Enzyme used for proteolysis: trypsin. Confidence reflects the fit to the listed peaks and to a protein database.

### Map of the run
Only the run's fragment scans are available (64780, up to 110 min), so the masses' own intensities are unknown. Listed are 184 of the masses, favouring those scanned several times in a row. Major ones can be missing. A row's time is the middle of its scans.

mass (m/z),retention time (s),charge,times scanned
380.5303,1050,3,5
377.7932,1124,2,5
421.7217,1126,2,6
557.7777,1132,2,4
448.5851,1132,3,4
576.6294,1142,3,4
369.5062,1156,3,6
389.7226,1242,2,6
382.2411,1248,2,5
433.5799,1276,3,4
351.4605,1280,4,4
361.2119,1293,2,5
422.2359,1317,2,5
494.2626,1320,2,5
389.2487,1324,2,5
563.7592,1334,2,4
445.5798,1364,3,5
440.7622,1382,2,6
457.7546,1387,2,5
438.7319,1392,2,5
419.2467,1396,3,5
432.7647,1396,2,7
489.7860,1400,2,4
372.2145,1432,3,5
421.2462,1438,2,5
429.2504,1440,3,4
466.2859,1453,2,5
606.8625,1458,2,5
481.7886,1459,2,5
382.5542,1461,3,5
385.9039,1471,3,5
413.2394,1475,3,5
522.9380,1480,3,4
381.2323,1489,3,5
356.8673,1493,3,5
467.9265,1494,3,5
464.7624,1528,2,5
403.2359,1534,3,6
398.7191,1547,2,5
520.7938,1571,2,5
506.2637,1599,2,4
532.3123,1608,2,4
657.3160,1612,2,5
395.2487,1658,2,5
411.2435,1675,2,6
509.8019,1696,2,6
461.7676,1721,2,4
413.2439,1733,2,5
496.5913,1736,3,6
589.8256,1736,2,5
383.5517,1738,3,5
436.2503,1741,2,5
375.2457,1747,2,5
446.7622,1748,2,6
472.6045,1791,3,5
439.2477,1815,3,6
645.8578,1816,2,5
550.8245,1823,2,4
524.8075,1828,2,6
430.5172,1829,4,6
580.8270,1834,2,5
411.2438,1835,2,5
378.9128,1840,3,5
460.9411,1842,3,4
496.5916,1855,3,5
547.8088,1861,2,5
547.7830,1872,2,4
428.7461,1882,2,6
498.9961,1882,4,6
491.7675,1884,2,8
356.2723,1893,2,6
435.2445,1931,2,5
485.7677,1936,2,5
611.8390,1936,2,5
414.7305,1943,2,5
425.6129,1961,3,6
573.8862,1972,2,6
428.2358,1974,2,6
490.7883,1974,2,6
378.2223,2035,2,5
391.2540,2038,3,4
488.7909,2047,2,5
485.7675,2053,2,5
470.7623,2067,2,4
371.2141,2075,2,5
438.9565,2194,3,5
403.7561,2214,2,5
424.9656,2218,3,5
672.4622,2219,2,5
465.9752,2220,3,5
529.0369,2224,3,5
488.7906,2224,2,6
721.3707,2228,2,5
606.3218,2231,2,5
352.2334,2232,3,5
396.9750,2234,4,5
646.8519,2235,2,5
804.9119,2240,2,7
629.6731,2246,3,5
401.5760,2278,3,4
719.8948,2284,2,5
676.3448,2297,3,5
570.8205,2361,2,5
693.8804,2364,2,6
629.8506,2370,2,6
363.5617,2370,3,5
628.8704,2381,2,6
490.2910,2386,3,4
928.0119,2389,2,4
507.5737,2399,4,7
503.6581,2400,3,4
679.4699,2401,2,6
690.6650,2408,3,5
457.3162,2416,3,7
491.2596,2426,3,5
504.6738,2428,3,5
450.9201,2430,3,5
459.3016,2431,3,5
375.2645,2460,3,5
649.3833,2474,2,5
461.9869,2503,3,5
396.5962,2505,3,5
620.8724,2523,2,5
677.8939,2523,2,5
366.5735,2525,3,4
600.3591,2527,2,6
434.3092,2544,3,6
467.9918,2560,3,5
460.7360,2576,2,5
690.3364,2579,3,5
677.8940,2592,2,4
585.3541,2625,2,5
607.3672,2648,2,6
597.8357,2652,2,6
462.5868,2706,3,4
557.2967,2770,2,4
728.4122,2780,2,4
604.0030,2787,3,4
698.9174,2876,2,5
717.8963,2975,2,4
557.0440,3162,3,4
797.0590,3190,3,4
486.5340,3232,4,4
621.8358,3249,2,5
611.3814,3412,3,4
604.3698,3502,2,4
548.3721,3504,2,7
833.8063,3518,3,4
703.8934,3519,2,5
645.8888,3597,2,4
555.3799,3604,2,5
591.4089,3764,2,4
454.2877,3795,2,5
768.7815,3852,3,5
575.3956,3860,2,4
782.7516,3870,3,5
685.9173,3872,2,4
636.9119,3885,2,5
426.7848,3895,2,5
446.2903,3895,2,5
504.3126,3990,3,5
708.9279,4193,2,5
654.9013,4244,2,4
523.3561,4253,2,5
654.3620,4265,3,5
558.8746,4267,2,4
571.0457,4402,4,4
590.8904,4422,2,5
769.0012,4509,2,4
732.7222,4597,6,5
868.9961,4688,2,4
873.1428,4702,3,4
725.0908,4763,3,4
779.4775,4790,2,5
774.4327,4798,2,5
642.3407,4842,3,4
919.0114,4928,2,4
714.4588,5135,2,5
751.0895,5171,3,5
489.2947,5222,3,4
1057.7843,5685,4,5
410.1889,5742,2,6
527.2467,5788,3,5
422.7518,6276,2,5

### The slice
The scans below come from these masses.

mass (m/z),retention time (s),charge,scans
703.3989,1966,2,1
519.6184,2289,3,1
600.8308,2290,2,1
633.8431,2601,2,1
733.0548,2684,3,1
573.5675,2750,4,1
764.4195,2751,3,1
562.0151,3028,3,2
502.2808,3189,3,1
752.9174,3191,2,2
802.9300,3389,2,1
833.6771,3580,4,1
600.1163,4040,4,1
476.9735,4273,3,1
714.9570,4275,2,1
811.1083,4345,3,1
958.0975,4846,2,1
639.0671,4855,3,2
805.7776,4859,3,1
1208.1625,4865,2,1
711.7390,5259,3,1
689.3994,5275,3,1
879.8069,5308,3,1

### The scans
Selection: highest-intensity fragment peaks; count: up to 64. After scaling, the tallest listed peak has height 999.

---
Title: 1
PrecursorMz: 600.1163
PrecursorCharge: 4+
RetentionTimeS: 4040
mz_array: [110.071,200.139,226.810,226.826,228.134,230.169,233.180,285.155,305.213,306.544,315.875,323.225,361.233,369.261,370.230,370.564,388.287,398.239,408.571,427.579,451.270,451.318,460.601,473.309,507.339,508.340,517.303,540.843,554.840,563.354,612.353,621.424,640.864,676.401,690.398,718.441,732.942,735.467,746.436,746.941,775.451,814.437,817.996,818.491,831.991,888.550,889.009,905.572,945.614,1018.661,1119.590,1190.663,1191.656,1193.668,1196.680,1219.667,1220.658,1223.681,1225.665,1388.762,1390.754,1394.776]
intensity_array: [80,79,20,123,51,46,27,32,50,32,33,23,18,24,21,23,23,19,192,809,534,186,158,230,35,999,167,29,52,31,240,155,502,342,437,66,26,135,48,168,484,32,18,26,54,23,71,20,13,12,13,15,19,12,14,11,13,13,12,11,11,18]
Peptide: [TMTpro]-K[TMTpro]AHYDGVLGINIGK[TMTpro] [99%]
Fragment matches: 110.07 -> immonium H, 200.14 -> int(IN-CO), 228.13 -> int(IN), 285.16 -> int(GIN), 305.21 -> tag ion, 315.88 -> b3+++, 369.26 -> b1++, 370.23 -> b4+++, 370.56 -> b4+++ 13C, 398.24 -> int(LGIN), 408.57 -> b5+++, 427.58 -> b6+++, 451.32 -> y1+, 460.60 -> b7+++, 473.31 -> b3++, 508.34 -> y2+, 517.30 -> b9+++, 554.84 -> b4++, 612.35 -> b5++, 621.42 -> y3+, 640.86 -> b6++, 690.40 -> b7++, 718.44 -> y4-NH3+, 735.47 -> y4+, 746.94 -> b8++, 775.45 -> b9++, 831.99 -> b10++, 888.55 -> y6-NH3+, 889.01 -> b11++, 905.57 -> y6+, 945.61 -> b3+, 1018.66 -> y7+

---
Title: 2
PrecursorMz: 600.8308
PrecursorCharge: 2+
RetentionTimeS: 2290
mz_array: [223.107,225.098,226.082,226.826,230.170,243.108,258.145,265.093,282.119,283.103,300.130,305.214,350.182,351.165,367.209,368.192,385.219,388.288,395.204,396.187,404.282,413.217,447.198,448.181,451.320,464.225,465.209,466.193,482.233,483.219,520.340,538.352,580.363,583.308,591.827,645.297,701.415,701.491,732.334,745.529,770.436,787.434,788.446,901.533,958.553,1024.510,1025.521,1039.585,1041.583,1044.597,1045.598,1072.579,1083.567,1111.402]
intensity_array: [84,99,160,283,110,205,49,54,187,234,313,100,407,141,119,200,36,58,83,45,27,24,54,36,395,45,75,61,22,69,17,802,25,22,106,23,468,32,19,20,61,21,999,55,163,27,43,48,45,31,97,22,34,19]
Peptide: QNGISYSK[TMTpro] [99%]
Fragment matches: 225.10 -> b2-H2O+, 226.08 -> b2-NH3+, 243.11 -> b2+, 258.15 -> int(GIS), 282.12 -> b3-H2O+, 283.10 -> b3-NH3+, 300.13 -> b3+, 305.21 -> tag ion, 385.22 -> a4+, 395.20 -> b4-H2O+, 396.19 -> b4-NH3+, 413.22 -> b4+, 451.32 -> y1+, 482.23 -> b5-H2O+, 483.22 -> b5-NH3+, 520.34 -> y2-H2O+, 538.35 -> y2+, 591.83 -> p-H2O++, 645.30 -> b6-H2O+, 701.42 -> y3+, 732.33 -> b7-H2O+, 770.44 -> y4-H2O+, 788.45 -> y4+, 901.53 -> y5+, 958.55 -> y6+

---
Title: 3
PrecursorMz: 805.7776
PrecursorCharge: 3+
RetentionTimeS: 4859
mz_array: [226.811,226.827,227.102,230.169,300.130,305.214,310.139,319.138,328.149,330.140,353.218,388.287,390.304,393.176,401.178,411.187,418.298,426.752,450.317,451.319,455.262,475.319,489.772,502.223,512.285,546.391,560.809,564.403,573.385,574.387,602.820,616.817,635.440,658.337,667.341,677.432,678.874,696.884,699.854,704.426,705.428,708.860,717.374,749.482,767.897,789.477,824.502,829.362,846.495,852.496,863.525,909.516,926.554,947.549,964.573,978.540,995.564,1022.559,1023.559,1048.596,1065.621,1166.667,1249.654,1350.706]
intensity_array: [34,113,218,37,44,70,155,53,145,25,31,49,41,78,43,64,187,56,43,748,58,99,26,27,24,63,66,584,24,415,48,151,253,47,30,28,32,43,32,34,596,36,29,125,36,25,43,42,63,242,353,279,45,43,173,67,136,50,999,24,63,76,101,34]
Peptide: [TMTpro]-IGVMFGNPETTTGGNALK[TMTpro] [99%]
Fragment matches: 227.10 -> int(PE), 300.13 -> int(GGNA), 305.21 -> tag ion, 310.14 -> int(PET-H2O), 319.14 -> int(FGN), 328.15 -> int(PET), 330.14 -> int(TGGN), 390.30 -> a1+, 418.30 -> b1+, 451.32 -> y1+, 475.32 -> b2+, 546.39 -> a3+, 564.40 -> y2+, 574.39 -> b3+, 635.44 -> y3+, 677.43 -> a4+, 696.88 -> y11++, 705.43 -> b4+, 749.48 -> y4+, 789.48 -> y5-NH3+, 824.50 -> a5+, 846.50 -> y6-NH3+, 852.50 -> b5+, 863.53 -> y6+, 909.52 -> b6+, 947.55 -> y7-NH3+, 964.57 -> y7+, 995.56 -> a7+, 1023.56 -> b7+, 1048.60 -> y8-NH3+, 1065.62 -> y8+, 1166.67 -> y9+, 1249.65 -> b9+, 1350.71 -> b10+

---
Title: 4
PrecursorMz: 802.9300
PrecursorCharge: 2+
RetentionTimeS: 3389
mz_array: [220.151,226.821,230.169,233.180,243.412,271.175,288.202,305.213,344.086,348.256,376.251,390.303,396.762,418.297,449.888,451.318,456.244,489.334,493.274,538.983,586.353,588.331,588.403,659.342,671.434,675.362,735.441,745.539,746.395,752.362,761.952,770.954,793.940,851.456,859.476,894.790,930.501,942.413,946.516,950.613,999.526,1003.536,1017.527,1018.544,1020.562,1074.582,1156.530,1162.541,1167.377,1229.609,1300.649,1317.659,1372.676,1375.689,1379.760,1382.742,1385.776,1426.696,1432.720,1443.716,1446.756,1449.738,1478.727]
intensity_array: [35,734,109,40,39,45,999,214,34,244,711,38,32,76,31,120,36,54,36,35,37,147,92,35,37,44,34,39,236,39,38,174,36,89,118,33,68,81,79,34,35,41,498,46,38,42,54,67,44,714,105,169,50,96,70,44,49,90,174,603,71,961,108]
Peptide: [TMTpro]-APDSALSGAAGDLR [99%]
Fragment matches: 271.18 -> y2-NH3+, 288.20 -> y2+, 305.21 -> tag ion, 348.26 -> a1+, 376.25 -> b1+, 588.33 -> b3+, 659.34 -> y7+, 675.36 -> b4+, 746.40 -> b5+, 859.48 -> b6+, 930.50 -> y10+, 946.52 -> b7+, 999.53 -> y11-H2O+, 1003.54 -> b8+, 1017.53 -> y11+, 1074.58 -> b9+, 1229.61 -> y13+, 1317.66 -> b12+

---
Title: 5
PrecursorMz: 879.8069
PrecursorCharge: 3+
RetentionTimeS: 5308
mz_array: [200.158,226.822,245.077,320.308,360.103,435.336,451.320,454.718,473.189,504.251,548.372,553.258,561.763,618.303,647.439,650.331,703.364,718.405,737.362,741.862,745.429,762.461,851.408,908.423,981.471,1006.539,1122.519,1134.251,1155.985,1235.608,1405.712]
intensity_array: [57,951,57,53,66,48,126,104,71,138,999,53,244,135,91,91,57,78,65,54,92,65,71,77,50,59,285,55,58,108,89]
Peptide: [TMTpro]-SEESNGVDLLGIIDEDVPK[TMTpro] [99%]
Fragment matches: 245.08 -> int(DE), 360.10 -> int(DED), 451.32 -> y1+, 473.19 -> int(IDED), 548.37 -> y2+, 647.44 -> y3+, 650.33 -> b3+, 737.36 -> b4+, 762.46 -> y4+, 851.41 -> b5+, 908.42 -> b6+, 1006.54 -> y6+, 1122.52 -> b8+, 1235.61 -> b9+, 1405.71 -> b11+

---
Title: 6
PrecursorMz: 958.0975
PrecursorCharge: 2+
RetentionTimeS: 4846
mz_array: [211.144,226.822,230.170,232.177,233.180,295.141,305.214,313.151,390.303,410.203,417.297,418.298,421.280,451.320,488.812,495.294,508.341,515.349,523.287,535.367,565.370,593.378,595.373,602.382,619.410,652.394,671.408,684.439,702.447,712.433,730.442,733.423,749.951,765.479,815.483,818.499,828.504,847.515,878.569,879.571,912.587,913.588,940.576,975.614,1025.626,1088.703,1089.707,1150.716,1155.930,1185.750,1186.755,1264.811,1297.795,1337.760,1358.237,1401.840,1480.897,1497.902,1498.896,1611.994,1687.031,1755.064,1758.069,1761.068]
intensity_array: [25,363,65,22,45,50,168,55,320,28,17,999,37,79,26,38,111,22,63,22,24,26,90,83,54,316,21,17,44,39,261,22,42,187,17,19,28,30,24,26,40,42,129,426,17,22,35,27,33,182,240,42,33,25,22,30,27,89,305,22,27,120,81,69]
Peptide: [TMTpro]-LPSQPLPIIGSGK[TMTpro] [99%]
Fragment matches: 211.14 -> int(PL), 295.14 -> int(PSQ-H2O), 305.21 -> tag ion, 313.15 -> int(PSQ), 390.30 -> a1+, 410.20 -> int(PSQP), 418.30 -> b1+, 421.28 -> int(PLPI), 451.32 -> y1+, 508.34 -> y2+, 515.35 -> b2+, 523.29 -> int(PSQPL), 593.38 -> y9++, 595.37 -> y3+, 602.38 -> b3+, 652.39 -> y4+, 702.45 -> a4+, 712.43 -> b4-H2O+, 730.44 -> b4+, 765.48 -> y5+, 878.57 -> y6+, 879.57 -> y6+ 13C, 912.59 -> a6+, 913.59 -> a6+ 13C, 940.58 -> b6+, 975.61 -> y7+, 1088.70 -> y8+, 1150.72 -> b8+, 1185.75 -> y9+, 1186.76 -> y9+ 13C, 1497.90 -> y12+

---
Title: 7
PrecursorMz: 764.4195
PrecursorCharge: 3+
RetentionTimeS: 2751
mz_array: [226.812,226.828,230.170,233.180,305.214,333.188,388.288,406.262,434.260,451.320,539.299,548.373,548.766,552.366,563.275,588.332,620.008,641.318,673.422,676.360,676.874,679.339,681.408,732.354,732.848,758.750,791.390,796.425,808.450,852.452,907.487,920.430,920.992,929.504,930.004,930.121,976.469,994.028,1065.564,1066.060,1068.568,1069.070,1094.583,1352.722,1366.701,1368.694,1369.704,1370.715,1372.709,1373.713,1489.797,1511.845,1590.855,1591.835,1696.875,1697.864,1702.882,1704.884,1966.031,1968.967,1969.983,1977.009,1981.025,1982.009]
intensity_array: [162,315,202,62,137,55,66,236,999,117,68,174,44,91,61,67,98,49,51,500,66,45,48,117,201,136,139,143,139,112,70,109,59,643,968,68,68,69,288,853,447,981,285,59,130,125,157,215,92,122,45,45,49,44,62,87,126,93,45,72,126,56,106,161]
Peptide: [TMTpro]-EPGLTHK[TMTpro]EDLETGTR [99%]
Fragment matches: 305.21 -> tag ion, 333.19 -> y3+, 406.26 -> a1+, 434.26 -> b1+, 563.28 -> y5+, 588.33 -> b3+, 620.01 -> y14+++, 676.36 -> y6+, 676.87 -> y9++, 758.75 -> p-NH3+++, 791.39 -> y7+, 808.45 -> b9++, 852.45 -> y12++, 920.43 -> y8+, 920.99 -> b11-NH3++, 929.50 -> b11++, 930.00 -> b11++ 13C, 1352.72 -> y9+, 1489.80 -> y10+, 1590.86 -> y11+

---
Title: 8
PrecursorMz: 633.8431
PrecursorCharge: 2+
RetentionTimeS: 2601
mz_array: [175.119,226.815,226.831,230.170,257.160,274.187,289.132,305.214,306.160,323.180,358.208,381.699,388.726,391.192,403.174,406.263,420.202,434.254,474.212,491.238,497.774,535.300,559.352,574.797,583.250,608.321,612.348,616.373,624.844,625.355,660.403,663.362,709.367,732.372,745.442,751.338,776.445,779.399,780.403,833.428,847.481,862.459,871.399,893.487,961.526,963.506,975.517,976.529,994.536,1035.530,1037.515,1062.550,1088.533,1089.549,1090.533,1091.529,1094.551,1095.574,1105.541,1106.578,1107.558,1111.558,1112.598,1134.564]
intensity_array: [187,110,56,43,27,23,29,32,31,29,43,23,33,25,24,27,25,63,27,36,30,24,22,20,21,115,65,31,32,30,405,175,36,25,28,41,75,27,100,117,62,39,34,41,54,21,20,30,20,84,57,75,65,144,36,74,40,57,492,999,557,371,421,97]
Peptide: [TMTpro]-ETQIANMR [99%]
Fragment matches: 175.12 -> y1+, 289.13 -> y2-NH3+, 305.21 -> tag ion, 306.16 -> y2+, 403.17 -> y3-NH3+, 406.26 -> a1+, 420.20 -> y3+, 434.25 -> b1+, 474.21 -> y4-NH3+, 491.24 -> y4+, 535.30 -> b2+, 663.36 -> b3+, 776.45 -> b4+, 833.43 -> y7+, 847.48 -> b5+, 961.53 -> b6+
Probable second peptide in the scan: [TMTpro]-TSDTALTVR, 2+, precursor 634.36. Ions: 274.19 -> y2+, 559.35 -> y5+, 608.32 -> b3+, 660.40 -> y6+, 709.37 -> b4+, 780.40 -> b5+, 862.46 -> y8+, 893.49 -> b6+, 994.54 -> b7+

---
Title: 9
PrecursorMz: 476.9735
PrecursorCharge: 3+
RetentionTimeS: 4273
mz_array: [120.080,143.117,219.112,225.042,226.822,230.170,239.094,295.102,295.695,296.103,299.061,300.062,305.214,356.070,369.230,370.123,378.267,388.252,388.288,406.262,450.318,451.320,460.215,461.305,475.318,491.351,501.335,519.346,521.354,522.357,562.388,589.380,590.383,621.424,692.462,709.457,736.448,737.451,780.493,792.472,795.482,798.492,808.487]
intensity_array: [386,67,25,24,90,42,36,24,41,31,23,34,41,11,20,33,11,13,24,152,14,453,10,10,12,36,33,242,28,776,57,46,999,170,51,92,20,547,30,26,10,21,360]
Peptide: [TMTpro]-TIAFAVAK[TMTpro] [99%]
Fragment matches: 120.08 -> immonium F, 219.11 -> int(AF), 305.21 -> tag ion, 378.27 -> a1+, 406.26 -> b1+, 451.32 -> y1+, 491.35 -> a2+, 501.34 -> b2-H2O+, 519.35 -> b2+, 522.36 -> y2+, 562.39 -> a3+, 590.38 -> b3+, 621.42 -> y3+, 692.46 -> y4+, 709.46 -> a4+, 737.45 -> b4+, 780.49 -> a5+, 808.49 -> b5+

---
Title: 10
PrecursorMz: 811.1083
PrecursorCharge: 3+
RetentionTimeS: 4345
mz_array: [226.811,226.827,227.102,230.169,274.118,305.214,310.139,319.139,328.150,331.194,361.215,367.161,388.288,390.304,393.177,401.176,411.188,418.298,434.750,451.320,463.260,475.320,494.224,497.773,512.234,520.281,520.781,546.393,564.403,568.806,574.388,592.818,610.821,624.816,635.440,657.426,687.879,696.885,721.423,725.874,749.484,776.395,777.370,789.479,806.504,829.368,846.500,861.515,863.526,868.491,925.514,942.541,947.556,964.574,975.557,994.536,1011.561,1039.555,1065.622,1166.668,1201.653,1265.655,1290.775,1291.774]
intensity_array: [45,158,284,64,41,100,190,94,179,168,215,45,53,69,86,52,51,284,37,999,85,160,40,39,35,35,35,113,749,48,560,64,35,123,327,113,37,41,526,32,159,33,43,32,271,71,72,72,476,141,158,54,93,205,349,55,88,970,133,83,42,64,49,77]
Compared with scan 3, this peptide measures about 15.99 Da heavier. Recurring here: scan 3's y2+, y3+, y4+, y6+, y7+, y8+, y9+ and y11++. Moved by the same mass: that scan's b4+ to 721.42, b5+ to 868.49, b6+ to 925.51, b7+ to 1039.56, b9+ to 1265.66.
Peptide: [TMTpro]-IGVM[Oxidation]FGNPETTTGGNALK[TMTpro] [99%]
Fragment matches: 227.10 -> int(PE), 305.21 -> tag ion, 310.14 -> int(PET-H2O), 319.14 -> int(FGN), 328.15 -> int(PET), 390.30 -> a1+, 418.30 -> b1+, 451.32 -> y1+, 475.32 -> b2+, 546.39 -> a3+, 564.40 -> y2+, 574.39 -> b3+, 635.44 -> y3+, 657.43 -> b4-CH4SO+, 687.88 -> y11-H2O++, 696.89 -> y11++, 721.42 -> b4+, 749.48 -> y4+, 789.48 -> y5-NH3+, 806.50 -> y5+, 846.50 -> y6-NH3+, 861.52 -> b6-CH4SO+, 863.53 -> y6+, 868.49 -> b5+, 925.51 -> b6+, 947.56 -> y7-NH3+, 964.57 -> y7+, 975.56 -> b7-CH4SO+, 1011.56 -> a7+, 1039.56 -> b7+, 1065.62 -> y8+, 1166.67 -> y9+, 1201.65 -> b9-CH4SO+, 1265.66 -> b9+

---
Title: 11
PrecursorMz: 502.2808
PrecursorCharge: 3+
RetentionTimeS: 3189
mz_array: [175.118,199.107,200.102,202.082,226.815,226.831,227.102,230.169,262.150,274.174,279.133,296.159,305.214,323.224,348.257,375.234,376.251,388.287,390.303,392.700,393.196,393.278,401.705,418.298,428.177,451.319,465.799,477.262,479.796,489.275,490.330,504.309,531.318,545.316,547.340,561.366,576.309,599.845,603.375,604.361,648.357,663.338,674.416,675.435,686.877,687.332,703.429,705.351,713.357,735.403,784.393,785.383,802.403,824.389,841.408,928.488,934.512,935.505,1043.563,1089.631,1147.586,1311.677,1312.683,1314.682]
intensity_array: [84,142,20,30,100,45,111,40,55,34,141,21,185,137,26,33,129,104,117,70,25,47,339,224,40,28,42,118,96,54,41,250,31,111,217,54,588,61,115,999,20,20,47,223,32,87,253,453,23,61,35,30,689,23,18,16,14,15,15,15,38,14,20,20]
Peptide: [TMTpro]-IEGVPESNISR [99%]
Fragment matches: 175.12 -> y1+, 199.11 -> int(PE-CO), 202.08 -> int(SN), 227.10 -> int(PE), 262.15 -> y2+, 305.21 -> tag ion, 375.23 -> y3+, 390.30 -> a1+, 392.70 -> y7-H2O++, 393.20 -> y7-NH3++, 401.71 -> y7++, 418.30 -> b1+, 428.18 -> int(PESN), 489.28 -> y4+, 547.34 -> b2+, 576.31 -> y5+, 604.36 -> b3+, 675.44 -> a4+, 703.43 -> b4+, 705.35 -> y6+, 784.39 -> y7-H2O+, 785.38 -> y7-NH3+, 802.40 -> y7+

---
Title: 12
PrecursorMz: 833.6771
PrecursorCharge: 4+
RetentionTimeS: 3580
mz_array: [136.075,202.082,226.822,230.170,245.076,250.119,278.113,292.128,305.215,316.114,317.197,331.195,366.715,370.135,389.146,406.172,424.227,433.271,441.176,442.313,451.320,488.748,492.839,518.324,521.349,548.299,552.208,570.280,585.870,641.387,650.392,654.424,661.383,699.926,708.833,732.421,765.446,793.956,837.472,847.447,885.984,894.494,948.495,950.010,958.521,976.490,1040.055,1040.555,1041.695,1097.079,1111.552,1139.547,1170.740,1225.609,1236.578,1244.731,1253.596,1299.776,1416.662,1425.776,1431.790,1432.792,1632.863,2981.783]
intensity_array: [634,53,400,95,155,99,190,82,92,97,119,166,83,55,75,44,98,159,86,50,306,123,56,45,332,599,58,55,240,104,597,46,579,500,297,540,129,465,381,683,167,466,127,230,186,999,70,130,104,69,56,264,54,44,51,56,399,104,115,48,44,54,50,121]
Peptide: [TMTpro]-QDIADEYNYQNSGMVEEGTK[TMTpro]K[TMTpro] [99%]
Fragment matches: 136.08 -> immonium Y, 202.08 -> int(NS), 245.08 -> int(DE), 250.12 -> int(YN-CO), 278.11 -> int(YN), 292.13 -> int(YQ), 305.22 -> tag ion, 316.11 -> int(ADE), 406.17 -> int(NYQ), 433.27 -> b1+, 441.18 -> int(YNY), 442.31 -> y2++, 451.32 -> y1+, 492.84 -> y3++, 521.35 -> y4++, 548.30 -> b2+, 585.87 -> y5++, 641.39 -> y6-H2O++, 650.39 -> y6++, 661.38 -> b3+, 699.93 -> y7++, 732.42 -> b4+, 765.45 -> y8++, 793.96 -> y9++, 837.47 -> y10++, 847.45 -> b5+, 885.98 -> y11-NH3++, 894.49 -> y11++, 948.50 -> a6+, 950.01 -> y12-NH3++, 958.52 -> y12++, 976.49 -> b6+, 1040.06 -> y13++, 1040.56 -> y13++ 13C, 1041.70 -> y4+, 1097.08 -> y14++, 1111.55 -> a7+, 1139.55 -> b7+, 1170.74 -> y5+, 1225.61 -> a8+, 1236.58 -> b8-NH3+, 1253.60 -> b8+, 1299.78 -> y6+, 1416.66 -> b9+

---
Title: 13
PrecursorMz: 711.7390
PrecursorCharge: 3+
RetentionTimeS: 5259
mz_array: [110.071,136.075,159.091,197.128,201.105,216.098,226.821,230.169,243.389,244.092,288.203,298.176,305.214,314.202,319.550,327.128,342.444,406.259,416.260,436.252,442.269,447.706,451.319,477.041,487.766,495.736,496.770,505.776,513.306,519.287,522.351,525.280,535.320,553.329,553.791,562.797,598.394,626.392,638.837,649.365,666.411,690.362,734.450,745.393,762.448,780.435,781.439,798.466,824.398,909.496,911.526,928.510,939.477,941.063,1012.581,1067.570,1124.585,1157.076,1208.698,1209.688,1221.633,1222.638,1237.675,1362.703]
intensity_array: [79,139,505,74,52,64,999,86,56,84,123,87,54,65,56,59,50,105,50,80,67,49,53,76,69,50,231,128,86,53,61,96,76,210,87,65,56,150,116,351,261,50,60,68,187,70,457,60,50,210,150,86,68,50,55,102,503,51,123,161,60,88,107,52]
Peptide: [TMTpro]-MVNIYPVTPGLIDQLR [99%]
Fragment matches: 136.08 -> immonium Y, 288.20 -> y2+, 305.21 -> tag ion, 416.26 -> y3+, 436.25 -> b1+, 535.32 -> b2+, 649.37 -> b3+, 734.45 -> a4+, 762.45 -> b4+, 911.53 -> y8+, 1012.58 -> y9+, 1208.70 -> y11+

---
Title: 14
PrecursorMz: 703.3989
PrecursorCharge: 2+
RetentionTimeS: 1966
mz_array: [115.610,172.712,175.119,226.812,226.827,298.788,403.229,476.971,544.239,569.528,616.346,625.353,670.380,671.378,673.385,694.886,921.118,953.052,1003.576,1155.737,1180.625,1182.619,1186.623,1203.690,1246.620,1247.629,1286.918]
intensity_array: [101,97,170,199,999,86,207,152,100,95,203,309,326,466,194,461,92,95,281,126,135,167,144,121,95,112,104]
Peptide: not identified

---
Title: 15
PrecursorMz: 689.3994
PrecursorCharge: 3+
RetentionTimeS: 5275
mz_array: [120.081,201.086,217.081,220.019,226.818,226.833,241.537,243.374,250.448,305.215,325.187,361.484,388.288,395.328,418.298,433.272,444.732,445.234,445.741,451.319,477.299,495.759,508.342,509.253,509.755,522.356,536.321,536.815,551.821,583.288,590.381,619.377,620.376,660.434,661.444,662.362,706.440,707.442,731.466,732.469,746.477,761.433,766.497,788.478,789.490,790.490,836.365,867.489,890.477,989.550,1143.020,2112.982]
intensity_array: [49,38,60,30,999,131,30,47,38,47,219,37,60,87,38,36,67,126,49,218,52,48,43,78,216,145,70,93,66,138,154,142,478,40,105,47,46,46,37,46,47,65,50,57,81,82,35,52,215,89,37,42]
Peptide: [TMTpro]-ELDVEVIEAELAK[TMTpro] [90%]
Fragment matches: 305.22 -> tag ion, 451.32 -> y1+, 522.36 -> y2+, 662.36 -> b3+, 746.48 -> y4-H2O+, 761.43 -> b4+, 890.48 -> b5+, 989.55 -> b6+

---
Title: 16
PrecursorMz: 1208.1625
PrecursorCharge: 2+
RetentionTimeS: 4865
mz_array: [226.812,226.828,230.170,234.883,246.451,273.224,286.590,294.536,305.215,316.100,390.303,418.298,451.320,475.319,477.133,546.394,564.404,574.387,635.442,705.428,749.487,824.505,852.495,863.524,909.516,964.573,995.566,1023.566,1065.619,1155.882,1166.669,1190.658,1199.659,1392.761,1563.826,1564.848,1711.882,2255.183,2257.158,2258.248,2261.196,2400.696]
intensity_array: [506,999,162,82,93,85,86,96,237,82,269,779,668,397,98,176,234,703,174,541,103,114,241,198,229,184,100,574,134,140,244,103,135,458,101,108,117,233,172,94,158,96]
Same neutral mass as scan 3, at another charge and at about the same time. The peaks in common include scan 3's y1+, y2+, y3+, y4+, y6+, y7+, y8+ and y9+.
Peptide: [TMTpro]-IGVMFGNPETTTGGNALK[TMTpro] [99%]
Fragment matches: 305.22 -> tag ion, 390.30 -> a1+, 418.30 -> b1+, 451.32 -> y1+, 475.32 -> b2+, 546.39 -> a3+, 564.40 -> y2+, 574.39 -> b3+, 635.44 -> y3+, 705.43 -> b4+, 749.49 -> y4+, 824.51 -> a5+, 852.50 -> b5+, 863.52 -> y6+, 909.52 -> b6+, 964.57 -> y7+, 995.57 -> a7+, 1023.57 -> b7+, 1065.62 -> y8+, 1166.67 -> y9+, 1199.66 -> p-NH3++, 1392.76 -> y11+, 1563.83 -> y13+

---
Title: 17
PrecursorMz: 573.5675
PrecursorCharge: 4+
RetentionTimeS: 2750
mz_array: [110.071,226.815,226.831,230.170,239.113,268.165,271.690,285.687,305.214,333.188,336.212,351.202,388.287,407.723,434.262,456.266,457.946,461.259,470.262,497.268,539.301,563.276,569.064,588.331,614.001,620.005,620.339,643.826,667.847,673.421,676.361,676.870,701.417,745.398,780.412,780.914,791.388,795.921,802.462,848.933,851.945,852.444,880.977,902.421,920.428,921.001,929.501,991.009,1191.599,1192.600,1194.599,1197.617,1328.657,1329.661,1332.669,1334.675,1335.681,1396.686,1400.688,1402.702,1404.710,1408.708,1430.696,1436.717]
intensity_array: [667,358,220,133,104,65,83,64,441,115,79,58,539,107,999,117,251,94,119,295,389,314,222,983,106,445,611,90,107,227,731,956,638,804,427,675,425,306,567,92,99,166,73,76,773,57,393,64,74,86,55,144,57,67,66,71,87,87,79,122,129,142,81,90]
Same neutral mass as scan 7, at another charge and at about the same time. The peaks in common include that scan's b3+, y3+, y5+, y6+, y7+, y8+ and y9++.
Peptide: [TMTpro]-EPGLTHK[TMTpro]EDLETGTR [99%]
Fragment matches: 110.07 -> immonium H, 239.11 -> int(TH), 268.17 -> int(PGL), 305.21 -> tag ion, 333.19 -> y3+, 457.95 -> b7+++, 461.26 -> b6-H2O++, 470.26 -> b6++, 497.27 -> y10+++, 539.30 -> b9+++, 563.28 -> y5+, 569.06 -> p-H2O++++, 588.33 -> b3+, 620.01 -> b11+++, 620.34 -> b11+++ 13C, 673.42 -> a4+, 676.36 -> y6+, 676.87 -> y9++, 701.42 -> b4+, 745.40 -> y10++, 791.39 -> y7+, 795.92 -> y11++, 802.46 -> b5+, 880.98 -> y13++, 902.42 -> y8-H2O+, 920.43 -> y8+, 921.00 -> b11-NH3++

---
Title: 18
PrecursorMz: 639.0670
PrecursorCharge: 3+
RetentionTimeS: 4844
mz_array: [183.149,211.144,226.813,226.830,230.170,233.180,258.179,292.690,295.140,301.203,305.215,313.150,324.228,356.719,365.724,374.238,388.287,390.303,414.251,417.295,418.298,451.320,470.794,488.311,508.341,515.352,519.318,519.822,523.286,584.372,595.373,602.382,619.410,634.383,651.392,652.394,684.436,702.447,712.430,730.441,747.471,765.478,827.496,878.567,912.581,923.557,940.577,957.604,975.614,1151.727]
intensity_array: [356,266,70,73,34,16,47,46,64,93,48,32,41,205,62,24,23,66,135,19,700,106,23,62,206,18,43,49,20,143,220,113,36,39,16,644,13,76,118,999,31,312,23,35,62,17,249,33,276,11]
Same neutral mass as scan 6, at another charge and at about the same time. The peaks in common include that scan's b6+, y1+, y2+, y3+, y4+, y5+, y6+ and y7+.
Peptide: [TMTpro]-LPSQPLPIIGSGK[TMTpro] [99%]
Fragment matches: 183.15 -> int(PL-CO), 211.14 -> int(PL), 295.14 -> int(PSQ-H2O), 305.22 -> tag ion, 313.15 -> int(PSQ), 324.23 -> int(LPI), 374.24 -> y5-H2O++, 390.30 -> a1+, 418.30 -> b1+, 451.32 -> y1+, 488.31 -> y7++, 508.34 -> y2+, 515.35 -> b2+, 523.29 -> int(PSQPL), 584.37 -> b3-H2O+, 595.37 -> y3+, 602.38 -> b3+, 634.38 -> y4-H2O+, 652.39 -> y4+, 702.45 -> a4+, 712.43 -> b4-H2O+, 730.44 -> b4+, 747.47 -> y5-H2O+, 765.48 -> y5+, 827.50 -> b5+, 878.57 -> y6+, 912.58 -> a6+, 923.56 -> b6-NH3+, 940.58 -> b6+, 957.60 -> y7-H2O+, 975.61 -> y7+

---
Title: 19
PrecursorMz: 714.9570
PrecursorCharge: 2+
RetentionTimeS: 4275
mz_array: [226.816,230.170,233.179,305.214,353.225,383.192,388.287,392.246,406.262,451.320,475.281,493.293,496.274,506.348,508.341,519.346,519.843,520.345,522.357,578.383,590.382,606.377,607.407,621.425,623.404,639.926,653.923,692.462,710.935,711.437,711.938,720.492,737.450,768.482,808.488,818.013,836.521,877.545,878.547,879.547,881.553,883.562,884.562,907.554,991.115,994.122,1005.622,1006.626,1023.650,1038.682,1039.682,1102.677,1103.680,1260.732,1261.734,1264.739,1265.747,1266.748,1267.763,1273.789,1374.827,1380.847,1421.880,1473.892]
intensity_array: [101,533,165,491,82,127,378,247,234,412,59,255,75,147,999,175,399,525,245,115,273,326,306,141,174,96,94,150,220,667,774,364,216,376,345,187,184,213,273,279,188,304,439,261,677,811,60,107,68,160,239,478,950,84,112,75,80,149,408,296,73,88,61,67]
The same neutral mass as scan 9, at another charge and at about the same time. Shared peaks include that scan's b2+, b3+, b4+, b5+, y1+, y2+, y3+ and y4+.
Peptide: [TMTpro]-TIAFAVAK[TMTpro] [90%]
Fragment matches: 305.21 -> tag ion, 406.26 -> b1+, 451.32 -> y1+, 519.35 -> b2+, 522.36 -> y2+, 590.38 -> b3+, 621.43 -> y3+, 692.46 -> y4+, 737.45 -> b4+, 808.49 -> b5+, 907.55 -> b6+, 1006.63 -> y7-NH3+, 1023.65 -> y7+
Probable second peptide in the scan: [TMTpro]-STLK[TMTpro]PGLDLVGK[TMTpro], 3+, precursor 714.12. Ions: 493.29 -> b2+, 508.34 -> y2+, 606.38 -> b3+, 607.41 -> y3+, 720.49 -> y4+, 1005.62 -> y7+, 1038.68 -> b4+, 1102.68 -> y8+

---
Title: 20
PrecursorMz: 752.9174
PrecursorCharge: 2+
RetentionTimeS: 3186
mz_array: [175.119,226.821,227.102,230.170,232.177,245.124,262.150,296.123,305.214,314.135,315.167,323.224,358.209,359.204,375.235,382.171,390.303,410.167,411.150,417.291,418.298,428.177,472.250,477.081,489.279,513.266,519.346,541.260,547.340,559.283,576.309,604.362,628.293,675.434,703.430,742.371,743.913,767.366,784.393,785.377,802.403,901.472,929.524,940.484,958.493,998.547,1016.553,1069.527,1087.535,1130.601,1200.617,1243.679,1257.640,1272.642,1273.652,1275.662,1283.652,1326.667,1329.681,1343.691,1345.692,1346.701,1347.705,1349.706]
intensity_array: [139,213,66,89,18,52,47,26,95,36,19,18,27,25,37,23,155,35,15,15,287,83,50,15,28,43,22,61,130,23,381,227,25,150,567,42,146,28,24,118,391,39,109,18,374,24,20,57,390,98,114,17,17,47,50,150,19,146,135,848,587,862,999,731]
Same neutral mass as scan 11, in a different charge state and at about the same time. Shared peaks include that scan's b3+, b4+, y1+, y2+, y3+, y4+, y5+ and y7+.
Peptide: [TMTpro]-IEGVPESNISR [99%]
Fragment matches: 175.12 -> y1+, 227.10 -> int(PE), 245.12 -> y2-NH3+, 262.15 -> y2+, 296.12 -> int(PES-H2O), 305.21 -> tag ion, 314.14 -> int(PES), 315.17 -> int(SNI), 358.21 -> y3-NH3+, 375.24 -> y3+, 390.30 -> a1+, 418.30 -> b1+, 428.18 -> int(PESN), 472.25 -> y4-NH3+, 489.28 -> y4+, 519.35 -> a2+, 541.26 -> int(PESNI), 547.34 -> b2+, 559.28 -> y5-NH3+, 576.31 -> y5+, 604.36 -> b3+, 628.29 -> int(PESNIS), 675.43 -> a4+, 703.43 -> b4+, 743.91 -> p-H2O++, 784.39 -> y7-H2O+, 785.38 -> y7-NH3+, 802.40 -> y7+, 901.47 -> y8+, 929.52 -> b6+, 940.48 -> y9-H2O+, 958.49 -> y9+, 998.55 -> b7-H2O+, 1016.55 -> b7+, 1069.53 -> y10-H2O+, 1087.54 -> y10+, 1130.60 -> b8+, 1243.68 -> b9+

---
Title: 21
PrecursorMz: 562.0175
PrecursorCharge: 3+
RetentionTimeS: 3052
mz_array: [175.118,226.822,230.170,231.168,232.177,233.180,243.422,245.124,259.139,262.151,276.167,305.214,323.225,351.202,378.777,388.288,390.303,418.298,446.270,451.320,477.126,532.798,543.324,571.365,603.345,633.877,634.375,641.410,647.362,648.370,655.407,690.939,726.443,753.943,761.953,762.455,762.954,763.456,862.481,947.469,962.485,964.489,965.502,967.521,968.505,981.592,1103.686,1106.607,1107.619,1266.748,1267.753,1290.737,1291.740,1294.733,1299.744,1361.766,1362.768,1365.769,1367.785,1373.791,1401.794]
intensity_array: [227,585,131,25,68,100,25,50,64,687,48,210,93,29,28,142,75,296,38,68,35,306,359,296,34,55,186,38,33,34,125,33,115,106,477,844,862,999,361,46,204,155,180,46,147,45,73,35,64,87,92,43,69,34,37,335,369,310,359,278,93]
Peptide: [TMTpro]-LYQK[TMTpro]PAVTR [99%]
Fragment matches: 175.12 -> y1+, 259.14 -> y2-NH3+, 276.17 -> y2+, 305.21 -> tag ion, 390.30 -> a1+, 418.30 -> b1+, 446.27 -> y4+, 543.32 -> y5+, 571.37 -> b4++, 633.88 -> y8++, 655.41 -> b6++, 1103.69 -> y7+, 1266.75 -> y8+, 1267.75 -> y8+ 13C

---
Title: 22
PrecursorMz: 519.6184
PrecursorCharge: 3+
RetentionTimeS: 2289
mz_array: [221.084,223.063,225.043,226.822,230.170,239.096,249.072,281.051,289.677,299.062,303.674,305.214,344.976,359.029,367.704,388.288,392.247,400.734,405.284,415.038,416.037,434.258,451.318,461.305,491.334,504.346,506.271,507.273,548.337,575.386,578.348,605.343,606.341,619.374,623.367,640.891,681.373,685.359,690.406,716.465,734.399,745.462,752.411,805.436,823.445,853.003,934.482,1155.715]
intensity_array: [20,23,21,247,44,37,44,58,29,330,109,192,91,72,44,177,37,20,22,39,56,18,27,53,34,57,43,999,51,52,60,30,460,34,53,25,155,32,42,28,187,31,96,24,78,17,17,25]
Peptide: [TMTpro]-SDVQAAK[TMTpro]DD [99%]
Fragment matches: 249.07 -> y2+, 305.21 -> tag ion, 367.70 -> y4-H2O++, 392.25 -> b1+, 504.35 -> int(AK[TMTpro]), 507.27 -> b2+, 548.34 -> int(K[TMTpro]D), 575.39 -> int(AAK[TMTpro]), 578.35 -> a3+, 606.34 -> b3+, 619.37 -> int(AK[TMTpro]D), 681.37 -> y3+, 690.41 -> int(AAK[TMTpro]D), 734.40 -> b4+, 752.41 -> y4+, 805.44 -> b5+, 823.45 -> y5+, 934.48 -> y6-NH3+

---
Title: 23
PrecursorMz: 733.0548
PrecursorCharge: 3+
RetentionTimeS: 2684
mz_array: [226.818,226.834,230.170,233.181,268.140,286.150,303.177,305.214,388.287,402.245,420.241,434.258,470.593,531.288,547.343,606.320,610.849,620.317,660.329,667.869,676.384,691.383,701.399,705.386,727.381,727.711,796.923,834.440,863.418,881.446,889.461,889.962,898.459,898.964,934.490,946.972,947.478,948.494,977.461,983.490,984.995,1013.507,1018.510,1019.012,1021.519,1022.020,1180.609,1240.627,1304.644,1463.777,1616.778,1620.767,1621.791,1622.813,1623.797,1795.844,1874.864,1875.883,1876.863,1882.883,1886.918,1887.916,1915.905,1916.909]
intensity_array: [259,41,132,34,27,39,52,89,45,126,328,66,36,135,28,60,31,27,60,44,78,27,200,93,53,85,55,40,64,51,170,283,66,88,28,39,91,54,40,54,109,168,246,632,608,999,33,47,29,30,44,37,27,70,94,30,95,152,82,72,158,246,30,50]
Peptide: [TMTpro]-DWQENK[TMTpro]QEEVQR [99%]
Fragment matches: 286.15 -> y2-NH3+, 303.18 -> y2+, 305.21 -> tag ion, 402.25 -> y3+, 420.24 -> b1+, 531.29 -> y4+, 606.32 -> b2+, 610.85 -> y7++, 660.33 -> y5+, 667.87 -> y8++, 705.39 -> b6++, 727.38 -> p-NH3+++, 727.71 -> p-NH3+++ 13C, 863.42 -> b4+, 889.46 -> y11++, 889.96 -> y11++ 13C, 898.46 -> b9++, 898.96 -> b9++ 13C, 977.46 -> b5+, 1463.78 -> y9+

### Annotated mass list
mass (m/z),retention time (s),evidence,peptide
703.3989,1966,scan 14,no label
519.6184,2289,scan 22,[TMTpro]-SDVQAAK[TMTpro]DD
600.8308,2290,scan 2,QNGISYSK[TMTpro]
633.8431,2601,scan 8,[TMTpro]-ETQIANMR
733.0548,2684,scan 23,[TMTpro]-DWQENK[TMTpro]QEEVQR
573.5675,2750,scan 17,[TMTpro]-EPGLTHK[TMTpro]EDLETGTR
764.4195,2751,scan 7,[TMTpro]-EPGLTHK[TMTpro]EDLETGTR
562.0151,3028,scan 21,[TMTpro]-LYQK[TMTpro]PAVTR
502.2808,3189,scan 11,[TMTpro]-IEGVPESNISR
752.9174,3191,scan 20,[TMTpro]-IEGVPESNISR
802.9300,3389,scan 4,[TMTpro]-APDSALSGAAGDLR
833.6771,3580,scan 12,[TMTpro]-QDIADEYNYQNSGMVEEGTK[TMTpro]K[TMTpro]
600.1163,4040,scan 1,[TMTpro]-K[TMTpro]AHYDGVLGINIGK[TMTpro]
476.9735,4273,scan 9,[TMTpro]-TIAFAVAK[TMTpro]
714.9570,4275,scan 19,[TMTpro]-TIAFAVAK[TMTpro]
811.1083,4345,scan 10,[TMTpro]-IGVM[Oxidation]FGNPETTTGGNALK[TMTpro]
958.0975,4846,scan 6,[TMTpro]-LPSQPLPIIGSGK[TMTpro]
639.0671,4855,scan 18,[TMTpro]-LPSQPLPIIGSGK[TMTpro]
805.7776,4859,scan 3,[TMTpro]-IGVMFGNPETTTGGNALK[TMTpro]
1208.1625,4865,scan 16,[TMTpro]-IGVMFGNPETTTGGNALK[TMTpro]
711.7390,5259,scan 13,[TMTpro]-MVNIYPVTPGLIDQLR
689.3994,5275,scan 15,[TMTpro]-ELDVEVIEAELAK[TMTpro]
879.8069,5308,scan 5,[TMTpro]-SEESNGVDLLGIIDEDVPK[TMTpro]